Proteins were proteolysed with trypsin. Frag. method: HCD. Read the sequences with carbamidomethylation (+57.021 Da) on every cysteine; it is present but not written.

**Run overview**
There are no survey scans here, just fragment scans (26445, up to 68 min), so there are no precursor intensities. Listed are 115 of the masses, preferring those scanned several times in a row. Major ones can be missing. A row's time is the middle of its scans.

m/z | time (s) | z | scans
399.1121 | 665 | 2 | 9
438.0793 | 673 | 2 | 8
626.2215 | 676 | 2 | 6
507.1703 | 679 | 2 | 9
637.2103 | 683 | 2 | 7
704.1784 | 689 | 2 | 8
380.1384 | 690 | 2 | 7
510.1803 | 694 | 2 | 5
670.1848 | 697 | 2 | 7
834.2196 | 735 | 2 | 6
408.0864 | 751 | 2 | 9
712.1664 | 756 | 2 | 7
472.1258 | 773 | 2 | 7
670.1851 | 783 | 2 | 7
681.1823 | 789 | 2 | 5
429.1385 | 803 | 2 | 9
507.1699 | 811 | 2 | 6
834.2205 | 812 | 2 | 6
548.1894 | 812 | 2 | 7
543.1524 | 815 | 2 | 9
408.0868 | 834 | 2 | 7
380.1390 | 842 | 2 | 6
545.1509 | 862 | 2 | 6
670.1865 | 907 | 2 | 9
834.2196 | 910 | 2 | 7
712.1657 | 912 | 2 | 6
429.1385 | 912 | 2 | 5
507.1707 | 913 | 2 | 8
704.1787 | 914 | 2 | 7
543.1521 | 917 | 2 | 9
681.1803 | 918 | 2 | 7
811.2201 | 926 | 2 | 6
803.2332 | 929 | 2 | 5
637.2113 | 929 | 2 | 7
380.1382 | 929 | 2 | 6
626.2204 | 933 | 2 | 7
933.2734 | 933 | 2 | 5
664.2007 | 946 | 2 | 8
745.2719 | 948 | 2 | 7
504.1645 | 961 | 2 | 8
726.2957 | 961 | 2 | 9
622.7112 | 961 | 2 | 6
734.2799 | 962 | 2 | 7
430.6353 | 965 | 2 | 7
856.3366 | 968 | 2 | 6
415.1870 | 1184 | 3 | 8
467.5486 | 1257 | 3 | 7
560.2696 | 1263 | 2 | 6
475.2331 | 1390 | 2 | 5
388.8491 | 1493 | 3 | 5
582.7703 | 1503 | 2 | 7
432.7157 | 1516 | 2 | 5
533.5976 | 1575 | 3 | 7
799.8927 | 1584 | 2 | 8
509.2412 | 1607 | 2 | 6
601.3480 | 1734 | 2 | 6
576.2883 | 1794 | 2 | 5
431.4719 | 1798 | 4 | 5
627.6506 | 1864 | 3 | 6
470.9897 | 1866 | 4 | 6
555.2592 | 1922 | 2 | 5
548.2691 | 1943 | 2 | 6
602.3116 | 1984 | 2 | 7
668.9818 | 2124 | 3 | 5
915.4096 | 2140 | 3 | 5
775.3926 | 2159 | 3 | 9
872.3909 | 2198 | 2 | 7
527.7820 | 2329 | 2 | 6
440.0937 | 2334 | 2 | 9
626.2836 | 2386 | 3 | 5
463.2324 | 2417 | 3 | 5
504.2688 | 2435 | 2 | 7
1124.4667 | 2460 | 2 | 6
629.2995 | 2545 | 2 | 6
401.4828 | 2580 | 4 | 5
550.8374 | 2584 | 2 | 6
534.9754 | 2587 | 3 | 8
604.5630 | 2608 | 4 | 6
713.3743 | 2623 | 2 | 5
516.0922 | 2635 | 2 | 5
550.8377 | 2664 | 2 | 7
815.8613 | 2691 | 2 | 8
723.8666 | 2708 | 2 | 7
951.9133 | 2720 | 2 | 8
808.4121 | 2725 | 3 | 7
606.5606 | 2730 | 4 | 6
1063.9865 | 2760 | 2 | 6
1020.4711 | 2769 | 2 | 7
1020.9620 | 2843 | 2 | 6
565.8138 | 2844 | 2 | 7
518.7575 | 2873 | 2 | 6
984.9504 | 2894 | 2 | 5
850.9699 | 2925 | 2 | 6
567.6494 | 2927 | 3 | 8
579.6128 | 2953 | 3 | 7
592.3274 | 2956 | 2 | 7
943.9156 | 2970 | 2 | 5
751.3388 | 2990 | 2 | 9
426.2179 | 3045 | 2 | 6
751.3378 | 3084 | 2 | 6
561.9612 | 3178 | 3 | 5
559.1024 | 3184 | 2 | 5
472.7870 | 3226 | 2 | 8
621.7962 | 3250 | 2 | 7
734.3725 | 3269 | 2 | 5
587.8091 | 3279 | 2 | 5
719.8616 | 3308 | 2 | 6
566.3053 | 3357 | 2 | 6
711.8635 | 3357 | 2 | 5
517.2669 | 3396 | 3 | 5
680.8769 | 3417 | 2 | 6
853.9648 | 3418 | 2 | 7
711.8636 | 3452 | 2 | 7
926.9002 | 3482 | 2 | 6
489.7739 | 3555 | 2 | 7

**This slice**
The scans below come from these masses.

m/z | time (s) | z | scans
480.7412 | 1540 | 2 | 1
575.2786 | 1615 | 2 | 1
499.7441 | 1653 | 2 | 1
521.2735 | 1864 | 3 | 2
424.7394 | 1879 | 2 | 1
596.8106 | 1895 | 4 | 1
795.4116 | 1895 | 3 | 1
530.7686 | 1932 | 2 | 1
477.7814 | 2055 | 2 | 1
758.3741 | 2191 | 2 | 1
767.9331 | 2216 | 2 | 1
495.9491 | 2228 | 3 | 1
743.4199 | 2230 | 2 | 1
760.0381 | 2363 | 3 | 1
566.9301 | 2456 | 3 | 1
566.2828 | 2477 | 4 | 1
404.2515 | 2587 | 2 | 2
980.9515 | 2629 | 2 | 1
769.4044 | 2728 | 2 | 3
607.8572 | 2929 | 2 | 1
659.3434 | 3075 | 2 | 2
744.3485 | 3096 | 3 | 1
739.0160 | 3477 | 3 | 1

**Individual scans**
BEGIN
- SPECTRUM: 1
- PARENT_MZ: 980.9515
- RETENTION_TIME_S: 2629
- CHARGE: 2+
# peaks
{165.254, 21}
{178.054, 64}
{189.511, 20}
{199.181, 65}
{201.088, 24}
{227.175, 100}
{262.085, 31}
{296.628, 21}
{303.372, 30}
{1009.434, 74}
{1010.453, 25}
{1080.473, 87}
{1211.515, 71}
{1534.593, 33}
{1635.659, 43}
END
What each peak is:
- y9, 1009.434
- y10 +A, 1080.473
- y11 +M, 1211.515
- y13 +CY, 1534.593
- y14 +T, 1635.659
- b2 +LL, 227.175
- a2, 199.181
- int. TC, 262.085
Top hit: LLVTCYMASENSSQETK
Match confidence: fairly confident
Other candidates: none close

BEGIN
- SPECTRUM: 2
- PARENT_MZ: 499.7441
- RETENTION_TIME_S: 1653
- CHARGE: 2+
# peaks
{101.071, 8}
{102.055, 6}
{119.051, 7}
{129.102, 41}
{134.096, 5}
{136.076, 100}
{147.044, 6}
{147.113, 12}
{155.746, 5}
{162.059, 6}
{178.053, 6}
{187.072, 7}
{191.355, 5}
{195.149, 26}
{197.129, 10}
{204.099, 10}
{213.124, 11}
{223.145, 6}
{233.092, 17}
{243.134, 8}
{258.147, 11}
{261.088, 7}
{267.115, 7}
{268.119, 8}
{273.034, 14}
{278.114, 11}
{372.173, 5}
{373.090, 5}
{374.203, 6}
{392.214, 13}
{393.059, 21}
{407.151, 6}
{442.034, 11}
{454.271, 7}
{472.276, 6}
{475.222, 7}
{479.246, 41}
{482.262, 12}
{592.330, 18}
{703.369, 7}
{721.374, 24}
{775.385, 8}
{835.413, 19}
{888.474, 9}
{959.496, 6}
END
What each peak is:
- y1 +K, 147.113
- y4 +GST, 392.214
- y5 +S, 479.246
- y6 +L, 592.330
- y7 +E, 721.374
- y8 +N, 835.413
- b2 +YN, 278.114
- y1-18, 129.102
- y4-18, 374.203
- y7-18, 703.369
- b2-17, 261.088
- int. EL, 243.134
- int. LSG, 258.147
- imm(E), 102.055
- imm(Y), 136.076
Top hit: YNELSGSTK
Match confidence: confident
Other candidates: none close

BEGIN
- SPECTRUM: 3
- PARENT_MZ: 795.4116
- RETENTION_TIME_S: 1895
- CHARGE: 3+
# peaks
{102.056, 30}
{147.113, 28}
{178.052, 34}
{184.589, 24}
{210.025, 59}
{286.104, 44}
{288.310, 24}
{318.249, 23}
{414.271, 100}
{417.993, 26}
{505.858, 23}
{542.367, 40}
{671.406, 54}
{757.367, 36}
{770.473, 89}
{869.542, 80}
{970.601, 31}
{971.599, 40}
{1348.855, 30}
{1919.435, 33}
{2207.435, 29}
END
What each peak is:
- y1 +K, 147.113
- y4 +PAV, 414.271
- y5 +K, 542.367
- y6 +E, 671.406
- y7 +V, 770.473
- y8 +V, 869.542
- y9 +T, 970.601
- b7, 757.367
- b3-18, 286.104
- imm(E), 102.056
Top hit: SSEPVKEPSTDEQTVVEKPAVK
Match confidence: fairly confident
Other candidates: none close

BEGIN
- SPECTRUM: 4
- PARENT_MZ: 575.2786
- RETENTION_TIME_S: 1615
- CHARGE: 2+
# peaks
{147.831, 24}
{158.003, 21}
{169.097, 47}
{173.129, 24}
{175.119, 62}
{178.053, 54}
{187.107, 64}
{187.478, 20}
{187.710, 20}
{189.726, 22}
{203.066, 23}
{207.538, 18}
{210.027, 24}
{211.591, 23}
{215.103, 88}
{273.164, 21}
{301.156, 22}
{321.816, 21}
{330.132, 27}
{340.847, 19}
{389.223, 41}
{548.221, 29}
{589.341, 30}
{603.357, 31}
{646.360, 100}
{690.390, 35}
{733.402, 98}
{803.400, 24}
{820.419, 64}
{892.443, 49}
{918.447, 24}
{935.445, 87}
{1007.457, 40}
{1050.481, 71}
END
What each peak is:
- y1 +R, 175.119
- y3 +GR[+0.9840], 389.223
- y5 +SI, 589.341
- y6 +G, 646.360
- y7 +S, 733.402
- y8 +S, 820.419
- y9 +D, 935.445
- y10 +D, 1050.481
- b2 +VD, 215.103
- b3 +D, 330.132
- y8-17, 803.400
- a2, 187.107
- int. DS, 203.066
Top hit: VDDSSGSIGR[+0.9840]R
Match confidence: fairly confident
Other candidates: none close

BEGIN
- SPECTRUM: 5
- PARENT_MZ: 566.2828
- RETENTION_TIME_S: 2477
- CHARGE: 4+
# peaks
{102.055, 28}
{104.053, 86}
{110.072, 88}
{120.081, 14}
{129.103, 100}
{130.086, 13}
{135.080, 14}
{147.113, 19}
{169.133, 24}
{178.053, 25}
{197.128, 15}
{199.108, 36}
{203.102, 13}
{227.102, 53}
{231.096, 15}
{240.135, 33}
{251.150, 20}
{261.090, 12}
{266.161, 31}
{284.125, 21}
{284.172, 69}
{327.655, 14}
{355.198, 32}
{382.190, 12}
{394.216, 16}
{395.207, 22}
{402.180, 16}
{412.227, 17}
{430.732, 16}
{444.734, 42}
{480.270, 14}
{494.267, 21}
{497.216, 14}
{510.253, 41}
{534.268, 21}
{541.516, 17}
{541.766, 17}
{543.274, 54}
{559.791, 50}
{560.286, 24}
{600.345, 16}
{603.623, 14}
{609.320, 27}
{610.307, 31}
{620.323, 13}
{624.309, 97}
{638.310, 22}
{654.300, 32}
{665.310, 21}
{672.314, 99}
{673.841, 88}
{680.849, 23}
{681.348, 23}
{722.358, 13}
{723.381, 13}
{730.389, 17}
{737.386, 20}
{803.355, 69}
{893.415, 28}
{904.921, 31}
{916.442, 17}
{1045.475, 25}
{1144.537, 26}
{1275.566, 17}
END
What each peak is:
- y1 +K, 147.113
- y2 +H, 284.172
- y3 +Q, 412.227
- y4 +M, 543.274
- y5 +E, 672.314
- y6 +M, 803.355
- y6^2+, 402.180
- y7 +I, 916.442
- y8 +E, 1045.475
- y9 +V, 1144.537
- y9^3+, 382.190
- y10 +M, 1275.566
- y10^2+, 638.310
- y15^2+, 904.921
- y15^3+, 603.623
- y18^4+ +PEK, 541.516
- b2 +VP, 197.128
- b7, 737.386
- b9^2+ +LH, 494.267
- b10^2+ +M, 559.791
- b11^2+ +V, 609.320
- b12^2+ +E, 673.841
- b13^2+ +I, 730.389
- y1-18, 129.103
- y1-17, 130.086
- y2-18, 266.161
- y3-17, 395.207
- y5-18, 654.300
- y5-18^2+, 327.655
- a2, 169.133
- int. PE-28, 199.108
- int. PE, 227.102
- int. LH, 251.150
- int. ME, 261.090
- int. PAD, 284.125
- int. PEK, 355.198
- int. DLHM, 497.216
- int. PADLH, 534.268
- int. PADLHM, 665.310
- imm(E), 102.055
- imm(M), 104.053
- imm(H), 110.072
- y18^4+ isotope, 541.766
Top hit: VPEKPADLHMVEIMEMQHK
Match confidence: confident
Other candidates: none close

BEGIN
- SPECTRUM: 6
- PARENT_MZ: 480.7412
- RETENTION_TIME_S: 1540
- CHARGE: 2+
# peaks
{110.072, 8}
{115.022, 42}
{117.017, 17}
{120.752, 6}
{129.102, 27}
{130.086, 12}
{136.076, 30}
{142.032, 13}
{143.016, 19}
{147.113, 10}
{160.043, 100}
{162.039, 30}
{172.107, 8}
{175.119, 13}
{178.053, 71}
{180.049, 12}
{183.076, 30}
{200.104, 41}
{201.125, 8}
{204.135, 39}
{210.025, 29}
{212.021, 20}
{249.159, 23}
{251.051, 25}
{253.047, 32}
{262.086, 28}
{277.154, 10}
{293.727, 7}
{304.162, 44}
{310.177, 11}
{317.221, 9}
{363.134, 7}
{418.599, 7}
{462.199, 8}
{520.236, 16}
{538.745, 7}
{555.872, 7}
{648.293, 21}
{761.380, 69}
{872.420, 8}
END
What each peak is:
- y1 +R, 175.119
- y2 +E, 304.162
- y4 +TD, 520.236
- y5 +Q, 648.293
- y6 +L, 761.380
- b2 +AQ, 200.104
- y7-17, 872.420
- b2-17, 183.076
- a2, 172.107
Top hit: AQLQTDER
Match confidence: fairly confident
Other candidates: none close

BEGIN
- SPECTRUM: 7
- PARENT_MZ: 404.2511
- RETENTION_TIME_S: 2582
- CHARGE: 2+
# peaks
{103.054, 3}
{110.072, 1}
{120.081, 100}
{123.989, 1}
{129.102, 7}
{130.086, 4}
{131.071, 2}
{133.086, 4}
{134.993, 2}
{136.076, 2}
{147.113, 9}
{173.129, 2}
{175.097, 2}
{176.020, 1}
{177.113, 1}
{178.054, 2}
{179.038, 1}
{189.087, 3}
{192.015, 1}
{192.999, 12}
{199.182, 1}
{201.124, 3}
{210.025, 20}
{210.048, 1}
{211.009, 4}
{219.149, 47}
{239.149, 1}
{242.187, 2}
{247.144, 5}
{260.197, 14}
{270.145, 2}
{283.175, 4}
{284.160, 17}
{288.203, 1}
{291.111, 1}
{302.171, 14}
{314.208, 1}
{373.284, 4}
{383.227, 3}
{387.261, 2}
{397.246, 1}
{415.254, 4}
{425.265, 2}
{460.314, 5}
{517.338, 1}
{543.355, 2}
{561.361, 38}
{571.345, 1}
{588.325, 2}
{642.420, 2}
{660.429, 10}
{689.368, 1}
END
What each peak is:
- y1 +K, 147.113
- y2 +L, 260.197
- y3 +L, 373.284
- y4 +S, 460.314
- y5 +T, 561.361
- y6 +V, 660.429
- b2 +FV, 247.144
- y1-18, 129.102
- y1-17, 130.086
- y2-18, 242.187
- y5-18, 543.355
- y6-18, 642.420
- a2, 219.149
- int. VT-28, 173.129
- int. TS, 189.087
- int. VT, 201.124
- int. TSL-18, 284.160
- int. TSL, 302.171
- int. SLL, 314.208
- int. TSLL, 415.254
- imm(F), 120.081
Top hit: FVTSLLK
Match confidence: confident
Other candidates: none close

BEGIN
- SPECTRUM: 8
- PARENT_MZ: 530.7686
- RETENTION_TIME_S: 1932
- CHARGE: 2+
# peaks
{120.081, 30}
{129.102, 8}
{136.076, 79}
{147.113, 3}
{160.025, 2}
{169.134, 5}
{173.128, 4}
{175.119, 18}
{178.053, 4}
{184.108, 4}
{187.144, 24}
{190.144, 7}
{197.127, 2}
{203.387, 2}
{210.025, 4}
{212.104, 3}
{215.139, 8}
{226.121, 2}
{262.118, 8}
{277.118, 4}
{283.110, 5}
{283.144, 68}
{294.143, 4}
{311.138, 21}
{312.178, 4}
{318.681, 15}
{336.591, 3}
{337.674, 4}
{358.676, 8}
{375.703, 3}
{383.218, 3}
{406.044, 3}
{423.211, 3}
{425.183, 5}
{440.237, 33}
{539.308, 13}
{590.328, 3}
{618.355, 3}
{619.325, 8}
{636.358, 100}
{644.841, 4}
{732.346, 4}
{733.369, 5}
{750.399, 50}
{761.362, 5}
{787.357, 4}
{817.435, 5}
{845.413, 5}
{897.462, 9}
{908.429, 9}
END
What each peak is:
- y1 +R, 175.119
- y2 +H, 312.178
- y3 +A, 383.218
- y4 +G, 440.237
- y5 +V, 539.308
- y6 +P, 636.358
- y6^2+, 318.681
- y7 +N, 750.399
- y7^2+, 375.703
- y8 +F, 897.462
- b2 +YF, 311.138
- b3 +N, 425.183
- y4-17, 423.211
- y6-17, 619.325
- y7-17, 733.369
- a2, 283.144
- int. PV-28, 169.134
- int. NP-28, 184.108
- int. PV, 197.127
- int. NP, 212.104
- int. FN, 262.118
- imm(F), 120.081
- imm(Y), 136.076
Top hit: YFNPVGAHR
Match confidence: confident
Other candidates: none close

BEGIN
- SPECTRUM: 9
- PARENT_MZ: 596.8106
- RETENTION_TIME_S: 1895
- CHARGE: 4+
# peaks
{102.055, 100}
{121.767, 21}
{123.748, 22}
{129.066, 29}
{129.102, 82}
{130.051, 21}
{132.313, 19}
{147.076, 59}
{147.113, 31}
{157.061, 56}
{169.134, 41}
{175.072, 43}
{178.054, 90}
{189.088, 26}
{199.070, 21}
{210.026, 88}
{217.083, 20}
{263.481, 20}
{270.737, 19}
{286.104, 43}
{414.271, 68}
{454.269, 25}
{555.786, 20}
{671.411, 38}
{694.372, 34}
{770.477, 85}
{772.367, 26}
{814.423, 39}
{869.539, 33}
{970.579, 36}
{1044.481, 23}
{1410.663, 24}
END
Same neutral mass as scan 3, in a different charge state and at about the same time. Shared peaks include scan 3's y1, y4, y6, y7, y8 and y9.
What each peak is:
- y1 +K, 147.113
- y4 +PAV, 414.271
- y6 +EK, 671.411
- y7 +V, 770.477
- y8 +V, 869.539
- y9 +T, 970.579
- y15^2+, 814.423
- y19^3+, 694.372
- b2 +SS, 175.072
- y1-18, 129.102
- b2-18, 157.061
- b3-18, 286.104
- a2, 147.076
- int. ST, 189.088
- int. SE-18, 199.070
- int. SE, 217.083
- imm(E), 102.055
Top hit: SSEPVKEPSTDEQTVVEKPAVK
Match confidence: fairly confident
Other candidates: none close

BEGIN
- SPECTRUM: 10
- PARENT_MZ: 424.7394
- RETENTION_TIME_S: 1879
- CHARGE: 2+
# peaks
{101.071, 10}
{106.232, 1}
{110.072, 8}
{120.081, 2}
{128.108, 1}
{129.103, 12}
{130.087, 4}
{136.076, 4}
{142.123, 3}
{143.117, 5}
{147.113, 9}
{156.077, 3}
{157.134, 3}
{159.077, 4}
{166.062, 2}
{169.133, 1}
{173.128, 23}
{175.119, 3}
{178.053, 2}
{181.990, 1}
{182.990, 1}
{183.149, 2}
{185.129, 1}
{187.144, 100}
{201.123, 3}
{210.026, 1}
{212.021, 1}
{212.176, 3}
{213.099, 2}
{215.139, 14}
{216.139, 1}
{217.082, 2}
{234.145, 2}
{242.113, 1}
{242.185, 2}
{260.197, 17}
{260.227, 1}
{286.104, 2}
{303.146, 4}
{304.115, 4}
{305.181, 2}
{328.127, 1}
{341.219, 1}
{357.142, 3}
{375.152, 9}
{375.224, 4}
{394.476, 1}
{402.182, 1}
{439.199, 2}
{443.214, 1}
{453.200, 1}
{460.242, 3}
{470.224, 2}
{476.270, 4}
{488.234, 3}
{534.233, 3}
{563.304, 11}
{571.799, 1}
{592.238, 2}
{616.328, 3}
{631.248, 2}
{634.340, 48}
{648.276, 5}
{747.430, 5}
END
What each peak is:
- y1 +K, 147.113
- y2 +L, 260.197
- y3 +D, 375.224
- y4 +T, 476.270
- y5 +S, 563.304
- y6 +A, 634.340
- y7 +L, 747.430
- b2 +TL, 215.139
- y1-18, 129.103
- y1-17, 130.087
- y2-18, 242.185
- y6-18, 616.328
- a2, 187.144
- int. LA-28, 157.134
- int. AS, 159.077
- int. LA, 185.129
- int. TD, 217.082
- int. STD-18, 286.104
- int. STD, 304.115
- int. ASTD, 375.152
Top hit: TLASTDLK
Match confidence: confident
Other candidates: none close

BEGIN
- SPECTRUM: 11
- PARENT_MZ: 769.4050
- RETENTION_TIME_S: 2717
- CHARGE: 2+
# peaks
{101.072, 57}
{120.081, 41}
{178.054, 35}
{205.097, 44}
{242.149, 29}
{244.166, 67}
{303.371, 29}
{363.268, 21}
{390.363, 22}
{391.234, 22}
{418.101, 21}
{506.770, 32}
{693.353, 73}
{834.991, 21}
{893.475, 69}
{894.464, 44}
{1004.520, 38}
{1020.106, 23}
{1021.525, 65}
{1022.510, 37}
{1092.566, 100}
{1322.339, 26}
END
What each peak is:
- y2 +PK, 244.166
- y3 +F, 391.234
- y6 +STN, 693.353
- y8 +TV, 893.475
- y9 +Q, 1021.525
- y10 +A, 1092.566
- b2 +FG, 205.097
- int. IQ, 242.149
- imm(Q), 101.072
- imm(F), 120.081
Top hit: FGIQAQTVSTNFPK
Match confidence: confident
Other candidates: none close

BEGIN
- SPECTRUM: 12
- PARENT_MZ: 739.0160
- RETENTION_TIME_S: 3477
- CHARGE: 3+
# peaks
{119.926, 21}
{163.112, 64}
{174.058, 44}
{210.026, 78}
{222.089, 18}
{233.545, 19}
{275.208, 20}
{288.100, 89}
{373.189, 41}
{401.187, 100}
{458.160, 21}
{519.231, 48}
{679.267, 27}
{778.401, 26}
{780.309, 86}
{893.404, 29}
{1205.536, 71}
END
What each peak is:
- y4, 519.231
- y5 +C, 679.267
- y6 +T, 780.309
- y7 +I, 893.404
- y10 +PSQ, 1205.536
- b1 +[+42.0106]-M, 174.058
- b2 +N, 288.100
- b3 +I, 401.187
- a3, 373.189
Top hit: [+42.0106]-MNIVQVGPEPSQITCPSCR
Match confidence: fairly confident
Other candidates: none close

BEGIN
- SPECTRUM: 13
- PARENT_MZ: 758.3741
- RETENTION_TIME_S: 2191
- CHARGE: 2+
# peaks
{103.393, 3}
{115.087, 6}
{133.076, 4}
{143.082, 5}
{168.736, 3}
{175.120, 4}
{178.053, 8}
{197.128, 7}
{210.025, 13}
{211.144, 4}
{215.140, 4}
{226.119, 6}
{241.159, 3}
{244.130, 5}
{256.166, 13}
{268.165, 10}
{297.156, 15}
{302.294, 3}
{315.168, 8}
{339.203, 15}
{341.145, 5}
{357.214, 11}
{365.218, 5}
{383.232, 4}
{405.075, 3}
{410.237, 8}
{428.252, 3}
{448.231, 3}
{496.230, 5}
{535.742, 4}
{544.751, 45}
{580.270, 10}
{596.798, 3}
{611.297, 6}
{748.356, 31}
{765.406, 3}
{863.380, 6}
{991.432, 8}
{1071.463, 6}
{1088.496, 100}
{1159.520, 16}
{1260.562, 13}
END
What each peak is:
- y1 +R, 175.120
- y3 +CL, 448.231
- y4 +Y, 611.297
- y5 +H, 748.356
- y6 +D, 863.380
- y8 +GA, 991.432
- y8^2+, 496.230
- y9 +P, 1088.496
- y9^2+, 544.751
- y10 +A, 1159.520
- y10^2+, 580.270
- y11 +T, 1260.562
- b2 +AA, 143.082
- b3 +L, 256.166
- b4 +T, 357.214
- b5 +A, 428.252
- y9-17, 1071.463
- y9-18^2+, 535.742
- b4-18, 339.203
- b5-18, 410.237
- a2, 115.087
- int. LT-18, 197.128
- int. LT, 215.140
- int. APG, 226.119
- int. APGA, 297.156
- int. PGAD, 341.145
- int. LTAP, 383.232
Top hit: AALTAPGADHYCLR
Match confidence: confident
Other candidates: none close

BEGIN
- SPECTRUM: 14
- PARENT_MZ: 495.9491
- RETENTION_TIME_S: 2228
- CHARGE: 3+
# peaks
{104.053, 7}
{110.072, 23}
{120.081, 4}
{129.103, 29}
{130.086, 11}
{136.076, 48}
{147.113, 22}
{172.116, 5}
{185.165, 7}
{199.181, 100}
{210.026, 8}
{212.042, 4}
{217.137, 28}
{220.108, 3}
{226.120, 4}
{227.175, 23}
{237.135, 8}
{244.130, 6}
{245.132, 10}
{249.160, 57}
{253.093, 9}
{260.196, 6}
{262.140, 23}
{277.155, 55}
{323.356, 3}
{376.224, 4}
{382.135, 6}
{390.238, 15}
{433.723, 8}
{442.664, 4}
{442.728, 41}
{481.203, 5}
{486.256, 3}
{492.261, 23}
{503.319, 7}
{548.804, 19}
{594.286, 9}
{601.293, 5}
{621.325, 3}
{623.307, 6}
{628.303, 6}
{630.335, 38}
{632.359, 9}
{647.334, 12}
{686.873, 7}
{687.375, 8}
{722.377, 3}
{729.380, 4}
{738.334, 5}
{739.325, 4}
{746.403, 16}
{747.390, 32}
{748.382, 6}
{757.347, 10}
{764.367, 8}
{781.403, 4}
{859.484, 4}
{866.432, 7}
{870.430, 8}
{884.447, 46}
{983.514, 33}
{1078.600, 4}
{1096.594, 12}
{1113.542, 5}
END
What each peak is:
- y1 +K, 147.113
- y2 +D, 262.140
- y5 +ELK, 632.359
- y6 +D, 747.390
- y7 +H, 884.447
- y7^2+, 442.728
- y10^2+ +YLV, 630.335
- y11^2+ +I, 686.873
- b2 +II, 227.175
- b3 +Y, 390.238
- b4 +L, 503.319
- b8, 983.514
- b8^2+, 492.261
- b9 +L, 1096.594
- b9^2+, 548.804
- y1-18, 129.103
- y1-17, 130.086
- y2-18, 244.130
- y6-18, 729.380
- y7-18, 866.432
- y7-18^2+, 433.723
- y10-18^2+, 621.325
- b9-18, 1078.600
- a2, 199.181
- int. VH, 237.135
- int. IY-28, 249.160
- int. HD, 253.093
- int. IY, 277.155
- int. YLV, 376.224
- int. HDE, 382.135
- int. VHDE, 481.203
- int. DELK, 486.256
- imm(H), 110.072
- imm(Y), 136.076
- y11^2+ isotope, 687.375
Top hit: IIYLVHDELKDK
Match confidence: confident
Other candidates: none close

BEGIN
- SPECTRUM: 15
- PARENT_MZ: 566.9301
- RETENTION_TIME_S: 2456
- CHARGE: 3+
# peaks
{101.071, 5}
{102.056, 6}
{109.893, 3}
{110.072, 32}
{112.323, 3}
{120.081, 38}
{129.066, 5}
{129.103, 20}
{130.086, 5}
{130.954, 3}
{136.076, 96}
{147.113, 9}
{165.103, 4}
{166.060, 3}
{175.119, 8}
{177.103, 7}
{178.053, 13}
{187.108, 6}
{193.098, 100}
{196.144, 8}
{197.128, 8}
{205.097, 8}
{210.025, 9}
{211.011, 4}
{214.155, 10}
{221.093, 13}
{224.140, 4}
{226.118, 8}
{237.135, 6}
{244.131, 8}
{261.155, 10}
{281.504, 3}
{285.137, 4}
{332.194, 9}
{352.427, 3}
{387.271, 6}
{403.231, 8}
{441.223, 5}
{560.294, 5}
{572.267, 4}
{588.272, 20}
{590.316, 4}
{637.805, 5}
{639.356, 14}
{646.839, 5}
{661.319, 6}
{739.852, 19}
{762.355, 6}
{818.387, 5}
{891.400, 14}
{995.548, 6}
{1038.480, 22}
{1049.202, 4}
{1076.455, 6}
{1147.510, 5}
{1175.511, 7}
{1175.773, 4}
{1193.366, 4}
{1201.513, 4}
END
What each peak is:
- y1 +K, 147.113
- y2 +N, 261.155
- y3 +A, 332.194
- y4 +A, 403.231
- y7 +TEE, 762.355
- y8 +E, 891.400
- y10^2+ +HF, 588.272
- y11^2+ +V, 637.805
- y13^2+ +GF, 739.852
- b2 +GY, 221.093
- b6, 661.319
- b9 +FET, 1038.480
- y1-18, 129.103
- y1-17, 130.086
- y2-17, 244.131
- a2, 193.098
- int. GF-28, 177.103
- int. GF, 205.097
- int. VH, 237.135
- int. HF, 285.137
- int. GFVH, 441.223
- imm(E), 102.056
- imm(H), 110.072
- imm(F), 120.081
- imm(Y), 136.076
Top hit: GYGFVHFETEEAANK
Match confidence: confident
Other candidates: none close

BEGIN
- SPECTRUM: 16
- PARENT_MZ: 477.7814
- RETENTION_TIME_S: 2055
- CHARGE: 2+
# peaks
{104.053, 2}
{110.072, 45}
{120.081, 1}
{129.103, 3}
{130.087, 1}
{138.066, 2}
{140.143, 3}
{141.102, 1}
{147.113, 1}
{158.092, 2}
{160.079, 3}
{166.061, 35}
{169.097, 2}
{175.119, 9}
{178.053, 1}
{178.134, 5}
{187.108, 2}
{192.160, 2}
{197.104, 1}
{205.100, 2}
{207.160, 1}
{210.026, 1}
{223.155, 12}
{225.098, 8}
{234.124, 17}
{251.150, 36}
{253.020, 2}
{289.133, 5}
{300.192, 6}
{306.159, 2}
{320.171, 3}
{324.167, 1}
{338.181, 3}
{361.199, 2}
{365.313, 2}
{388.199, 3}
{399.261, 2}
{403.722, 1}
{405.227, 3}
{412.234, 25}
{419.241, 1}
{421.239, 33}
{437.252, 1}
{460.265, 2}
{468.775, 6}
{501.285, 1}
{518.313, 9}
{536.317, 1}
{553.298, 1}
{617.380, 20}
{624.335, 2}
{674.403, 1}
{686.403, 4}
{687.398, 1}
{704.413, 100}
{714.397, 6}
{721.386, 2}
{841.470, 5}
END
What each peak is:
- y1 +R, 175.119
- y2 +M, 306.159
- y3 +V, 405.227
- y4 +L, 518.313
- y5 +V, 617.380
- y6 +S, 704.413
- y7 +H, 841.470
- y7^2+, 421.239
- b2 +IH, 251.150
- b3 +S, 338.181
- b4 +V, 437.252
- y1-17, 158.092
- y2-17, 289.133
- y3-17, 388.199
- y4-17, 501.285
- y6-18, 686.403
- y7-18^2+, 412.234
- b3-18, 320.171
- b4-18, 419.241
- a2, 223.155
- parent-18^2+, 468.775
- int. SV-18, 169.097
- int. SV, 187.108
- int. HS-28, 197.104
- int. HS, 225.098
- int. SVL, 300.192
- int. HSV, 324.167
- int. SVLV, 399.261
- imm(M), 104.053
- imm(H), 110.072
Top hit: IHSVLVMR
Match confidence: confident
Other candidates: none close

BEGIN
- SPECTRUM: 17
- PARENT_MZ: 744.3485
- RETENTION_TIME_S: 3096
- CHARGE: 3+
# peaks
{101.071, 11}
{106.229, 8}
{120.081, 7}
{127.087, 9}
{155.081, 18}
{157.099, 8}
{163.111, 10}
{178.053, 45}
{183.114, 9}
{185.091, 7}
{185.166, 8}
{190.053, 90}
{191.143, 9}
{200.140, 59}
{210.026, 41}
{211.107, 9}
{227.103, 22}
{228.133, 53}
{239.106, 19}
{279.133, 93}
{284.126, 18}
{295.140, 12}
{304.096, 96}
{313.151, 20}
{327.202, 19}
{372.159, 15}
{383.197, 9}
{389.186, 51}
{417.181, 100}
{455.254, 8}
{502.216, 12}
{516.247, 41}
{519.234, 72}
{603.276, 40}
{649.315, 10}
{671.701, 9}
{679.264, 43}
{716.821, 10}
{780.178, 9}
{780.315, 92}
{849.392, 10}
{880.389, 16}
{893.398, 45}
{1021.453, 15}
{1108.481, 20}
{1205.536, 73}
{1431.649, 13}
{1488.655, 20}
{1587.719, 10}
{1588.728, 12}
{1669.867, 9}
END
Relative to scan 12, the neutral mass is about 16.00 Da heavier. Shared peaks include scan 12's y4, y5, y6, y7 and y10. Moved by the same mass: scan 12's b1 to 190.053, b2 to 304.096, b3 to 417.181.
What each peak is:
- y4, 519.234
- y5 +C, 679.264
- y6 +T, 780.315
- y7 +I, 893.398
- y8 +Q, 1021.453
- y9 +S, 1108.481
- y10 +P, 1205.536
- y10^2+, 603.276
- y12 +PE, 1431.649
- y13 +G, 1488.655
- y14 +V, 1587.719
- b1 +[+42.0106]-M[+15.9949], 190.053
- b2 +N, 304.096
- b3 +I, 417.181
- b4 +V, 516.247
- y15-18^2+, 849.392
- a3, 389.186
- int. GP-28, 127.087
- int. GP, 155.081
- int. VG, 157.099
- int. PS, 185.091
- int. NI-28, 200.140
- int. PE, 227.103
- int. NI, 228.133
- int. GPE, 284.126
- int. PSQ-18, 295.140
- int. PSQ, 313.151
- int. NIV, 327.202
- imm(Q), 101.071
- y14 isotope, 1588.728
Top hit: [+42.0106]-M[+15.9949]NIVQVGPEPSQITCPSCR
Match confidence: confident
Other candidates: none close

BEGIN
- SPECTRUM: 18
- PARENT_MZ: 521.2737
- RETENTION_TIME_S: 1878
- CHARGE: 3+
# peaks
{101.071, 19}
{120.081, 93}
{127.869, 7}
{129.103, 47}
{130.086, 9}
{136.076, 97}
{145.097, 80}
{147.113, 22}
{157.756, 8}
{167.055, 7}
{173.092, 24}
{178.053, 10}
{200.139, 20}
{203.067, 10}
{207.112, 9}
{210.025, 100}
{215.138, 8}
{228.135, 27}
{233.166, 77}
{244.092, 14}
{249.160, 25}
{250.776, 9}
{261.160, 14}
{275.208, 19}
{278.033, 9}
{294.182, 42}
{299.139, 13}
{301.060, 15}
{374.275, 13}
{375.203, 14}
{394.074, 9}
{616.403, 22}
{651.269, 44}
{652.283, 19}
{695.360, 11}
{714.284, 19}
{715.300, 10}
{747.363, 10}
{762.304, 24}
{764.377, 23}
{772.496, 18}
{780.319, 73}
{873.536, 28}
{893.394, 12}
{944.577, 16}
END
What each peak is: -
Top hit: none found

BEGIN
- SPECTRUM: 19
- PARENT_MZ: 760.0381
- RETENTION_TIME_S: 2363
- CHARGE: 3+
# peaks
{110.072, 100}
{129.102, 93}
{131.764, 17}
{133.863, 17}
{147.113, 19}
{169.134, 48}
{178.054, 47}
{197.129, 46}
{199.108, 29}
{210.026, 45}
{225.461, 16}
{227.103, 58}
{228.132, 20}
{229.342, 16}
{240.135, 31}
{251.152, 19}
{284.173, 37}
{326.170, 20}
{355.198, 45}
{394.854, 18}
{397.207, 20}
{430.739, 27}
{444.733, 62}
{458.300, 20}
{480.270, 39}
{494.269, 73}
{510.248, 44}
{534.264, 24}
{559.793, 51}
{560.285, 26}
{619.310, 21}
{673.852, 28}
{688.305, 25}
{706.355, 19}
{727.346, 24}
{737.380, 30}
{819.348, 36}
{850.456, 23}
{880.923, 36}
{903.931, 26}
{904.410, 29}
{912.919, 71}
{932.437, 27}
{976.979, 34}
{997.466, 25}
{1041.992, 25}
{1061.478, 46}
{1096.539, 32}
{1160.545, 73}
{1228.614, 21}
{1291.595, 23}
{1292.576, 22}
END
Against scan 5, the neutral mass is about 15.99 Da heavier. Shared peaks include that scan's b2, b7, b9^2+, b10^2+, b12^2+, y1 and y2. Moved by the same mass: that scan's y5 to 688.305, y6 to 819.348, y7 to 932.437, y8 to 1061.478, y9 to 1160.545.
What each peak is:
- y1 +K, 147.113
- y2 +H, 284.173
- y5 +EM[+15.9949]Q, 688.305
- y6 +M, 819.348
- y7 +I, 932.437
- y8 +E, 1061.478
- y9 +V, 1160.545
- y10 +M, 1291.595
- y15^2+, 912.919
- y16^2+ +K, 976.979
- b2 +VP, 197.129
- b3 +E, 326.170
- b7, 737.380
- b8 +L, 850.456
- b9^2+ +H, 494.269
- b10^2+ +M, 559.793
- b12^2+ +VE, 673.852
- y1-18, 129.102
- y15-64^2+, 880.923
- y15-18^2+, 903.931
- y15-17^2+, 904.410
- a2, 169.134
- int. PE-28, 199.108
- int. PE, 227.103
- int. LH, 251.152
- int. PEK, 355.198
- int. PADL, 397.207
- imm(H), 110.072
Top hit: VPEKPADLHMVEIMEM[+15.9949]QHK
Match confidence: fairly confident
Other candidates: VPEKPADLHMVEIM[+15.9949]EMQHK - doubtful

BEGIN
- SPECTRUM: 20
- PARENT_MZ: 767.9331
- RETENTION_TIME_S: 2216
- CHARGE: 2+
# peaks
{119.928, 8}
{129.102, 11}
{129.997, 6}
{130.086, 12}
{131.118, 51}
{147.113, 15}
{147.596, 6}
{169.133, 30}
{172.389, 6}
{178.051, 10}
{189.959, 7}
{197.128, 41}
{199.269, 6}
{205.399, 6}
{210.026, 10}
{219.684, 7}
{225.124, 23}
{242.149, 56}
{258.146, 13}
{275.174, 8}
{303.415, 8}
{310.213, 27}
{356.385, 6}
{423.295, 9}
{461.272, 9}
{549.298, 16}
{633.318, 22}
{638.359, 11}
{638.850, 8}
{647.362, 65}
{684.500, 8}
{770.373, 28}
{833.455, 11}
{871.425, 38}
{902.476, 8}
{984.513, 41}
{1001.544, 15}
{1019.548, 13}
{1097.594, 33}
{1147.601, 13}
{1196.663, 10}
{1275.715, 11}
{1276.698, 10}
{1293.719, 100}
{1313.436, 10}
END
What each peak is:
- y1 +K, 147.113
- y2 +Q, 275.174
- y4 +SV, 461.272
- y6 +GD, 633.318
- y7 +H, 770.373
- y8 +T, 871.425
- y9 +L, 984.513
- y10 +L, 1097.594
- y10^2+, 549.298
- y11 +V, 1196.663
- y12 +P, 1293.719
- y12^2+, 647.362
- b2 +LQ, 242.149
- y1-18, 129.102
- y1-17, 130.086
- y2-17, 258.146
- y12-18, 1275.715
- y12-17, 1276.698
- y12-18^2+, 638.359
- y12-17^2+, 638.850
- b2-17, 225.124
- int. PV-28, 169.133
- int. PV, 197.128
- int. PVL, 310.213
- int. PVLL, 423.295
Top hit: LQPVLLTHGDSVQK
Match confidence: confident
Other candidates: none close

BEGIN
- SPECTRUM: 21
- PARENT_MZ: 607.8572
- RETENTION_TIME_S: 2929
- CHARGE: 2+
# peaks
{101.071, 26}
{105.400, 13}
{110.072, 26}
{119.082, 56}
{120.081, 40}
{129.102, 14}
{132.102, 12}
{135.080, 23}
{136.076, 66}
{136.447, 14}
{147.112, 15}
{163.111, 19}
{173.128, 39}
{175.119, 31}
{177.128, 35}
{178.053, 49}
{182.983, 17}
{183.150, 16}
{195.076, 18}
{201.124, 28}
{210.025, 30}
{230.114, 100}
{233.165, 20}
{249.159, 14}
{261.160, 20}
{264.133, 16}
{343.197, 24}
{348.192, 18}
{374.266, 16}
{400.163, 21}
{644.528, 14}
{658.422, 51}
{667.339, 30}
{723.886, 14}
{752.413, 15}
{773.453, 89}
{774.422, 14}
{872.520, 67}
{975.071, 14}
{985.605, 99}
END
What each peak is:
- y1 +R, 175.119
- y6, 658.422
- y7 +D, 773.453
- y8 +V, 872.520
- y9 +L, 985.605
- b2 +TQ, 230.114
- b3 +L, 343.197
- imm(Q), 101.071
Top hit: TQLVDSGLILR
Match confidence: fairly confident
Other candidates: none close

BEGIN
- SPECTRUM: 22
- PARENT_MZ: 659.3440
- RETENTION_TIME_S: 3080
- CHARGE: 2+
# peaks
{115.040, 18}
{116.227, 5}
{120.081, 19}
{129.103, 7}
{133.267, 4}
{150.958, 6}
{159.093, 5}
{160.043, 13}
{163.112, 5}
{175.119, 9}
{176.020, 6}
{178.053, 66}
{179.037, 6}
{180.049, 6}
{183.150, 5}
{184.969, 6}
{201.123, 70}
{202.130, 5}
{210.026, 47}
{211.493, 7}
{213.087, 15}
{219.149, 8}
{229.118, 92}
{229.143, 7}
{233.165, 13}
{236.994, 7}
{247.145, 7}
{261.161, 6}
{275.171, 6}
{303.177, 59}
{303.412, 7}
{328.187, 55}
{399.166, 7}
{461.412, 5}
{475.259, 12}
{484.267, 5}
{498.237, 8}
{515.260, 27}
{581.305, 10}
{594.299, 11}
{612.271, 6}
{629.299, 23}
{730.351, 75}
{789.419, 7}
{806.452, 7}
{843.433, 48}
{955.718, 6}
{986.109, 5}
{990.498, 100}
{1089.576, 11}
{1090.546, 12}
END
What each peak is:
- y1 +R, 175.119
- y2 +Q, 303.177
- y4 +PD, 515.260
- y5 +N, 629.299
- y6 +T, 730.351
- y7 +I, 843.433
- y8 +F, 990.498
- y9 +V, 1089.576
- b2 +DL, 229.118
- b3 +V, 328.187
- b4 +F, 475.259
- y4-17, 498.237
- y5-17, 612.271
- a2, 201.123
- int. PD, 213.087
- int. VF-28, 219.149
- int. FI-28, 233.165
- int. VF, 247.145
- int. FI, 261.161
- imm(F), 120.081
Top hit: DLVFITNPDQR
Match confidence: confident
Other candidates: none close

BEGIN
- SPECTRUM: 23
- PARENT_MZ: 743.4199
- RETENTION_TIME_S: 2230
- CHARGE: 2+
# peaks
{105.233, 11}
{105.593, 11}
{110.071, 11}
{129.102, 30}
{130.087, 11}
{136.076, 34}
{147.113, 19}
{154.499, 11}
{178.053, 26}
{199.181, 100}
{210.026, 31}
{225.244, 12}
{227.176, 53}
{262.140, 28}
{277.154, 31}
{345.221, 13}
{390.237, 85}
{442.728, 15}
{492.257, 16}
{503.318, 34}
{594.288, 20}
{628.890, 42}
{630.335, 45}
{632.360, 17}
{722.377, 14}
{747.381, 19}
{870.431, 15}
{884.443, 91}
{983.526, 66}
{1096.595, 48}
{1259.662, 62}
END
The same neutral mass as scan 14, at another charge and at about the same time. Shared peaks include that scan's b9, y1, y2, y5, y6, y7, y7^2+ and y10^2+.
What each peak is:
- y1 +K, 147.113
- y2 +D, 262.140
- y5 +ELK, 632.360
- y6 +D, 747.381
- y7 +H, 884.443
- y7^2+, 442.728
- y10 +YLV, 1259.662
- y10^2+, 630.335
- b2 +II, 227.176
- b3 +Y, 390.237
- b4 +L, 503.318
- b8, 983.526
- b8^2+, 492.257
- b9 +L, 1096.595
- y1-18, 129.102
- y1-17, 130.087
- a2, 199.181
- int. IY, 277.154
- imm(H), 110.071
- imm(Y), 136.076
Top hit: IIYLVHDELKDK
Match confidence: confident
Other candidates: none close

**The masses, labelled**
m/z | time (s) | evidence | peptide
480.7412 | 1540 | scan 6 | AQLQTDER
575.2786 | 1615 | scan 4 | VDDSSGSIGR[+0.9840]R
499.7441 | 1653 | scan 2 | YNELSGSTK
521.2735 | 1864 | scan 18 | unlabelled
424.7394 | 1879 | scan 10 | TLASTDLK
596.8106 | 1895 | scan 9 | SSEPVKEPSTDEQTVVEKPAVK
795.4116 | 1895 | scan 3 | SSEPVKEPSTDEQTVVEKPAVK
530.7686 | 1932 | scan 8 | YFNPVGAHR
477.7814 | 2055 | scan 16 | IHSVLVMR
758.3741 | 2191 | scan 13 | AALTAPGADHYCLR
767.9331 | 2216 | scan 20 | LQPVLLTHGDSVQK
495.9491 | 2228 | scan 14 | IIYLVHDELKDK
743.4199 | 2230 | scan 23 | IIYLVHDELKDK
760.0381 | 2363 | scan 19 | VPEKPADLHMVEIMEM[+15.9949]QHK (site uncertain)
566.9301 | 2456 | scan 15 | GYGFVHFETEEAANK
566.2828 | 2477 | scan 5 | VPEKPADLHMVEIMEMQHK
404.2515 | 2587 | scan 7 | FVTSLLK
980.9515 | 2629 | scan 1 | LLVTCYMASENSSQETK
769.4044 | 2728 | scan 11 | FGIQAQTVSTNFPK
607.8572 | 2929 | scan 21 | TQLVDSGLILR
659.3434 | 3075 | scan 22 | DLVFITNPDQR
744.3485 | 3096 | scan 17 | [+42.0106]-M[+15.9949]NIVQVGPEPSQITCPSCR
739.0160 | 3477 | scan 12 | [+42.0106]-MNIVQVGPEPSQITCPSCR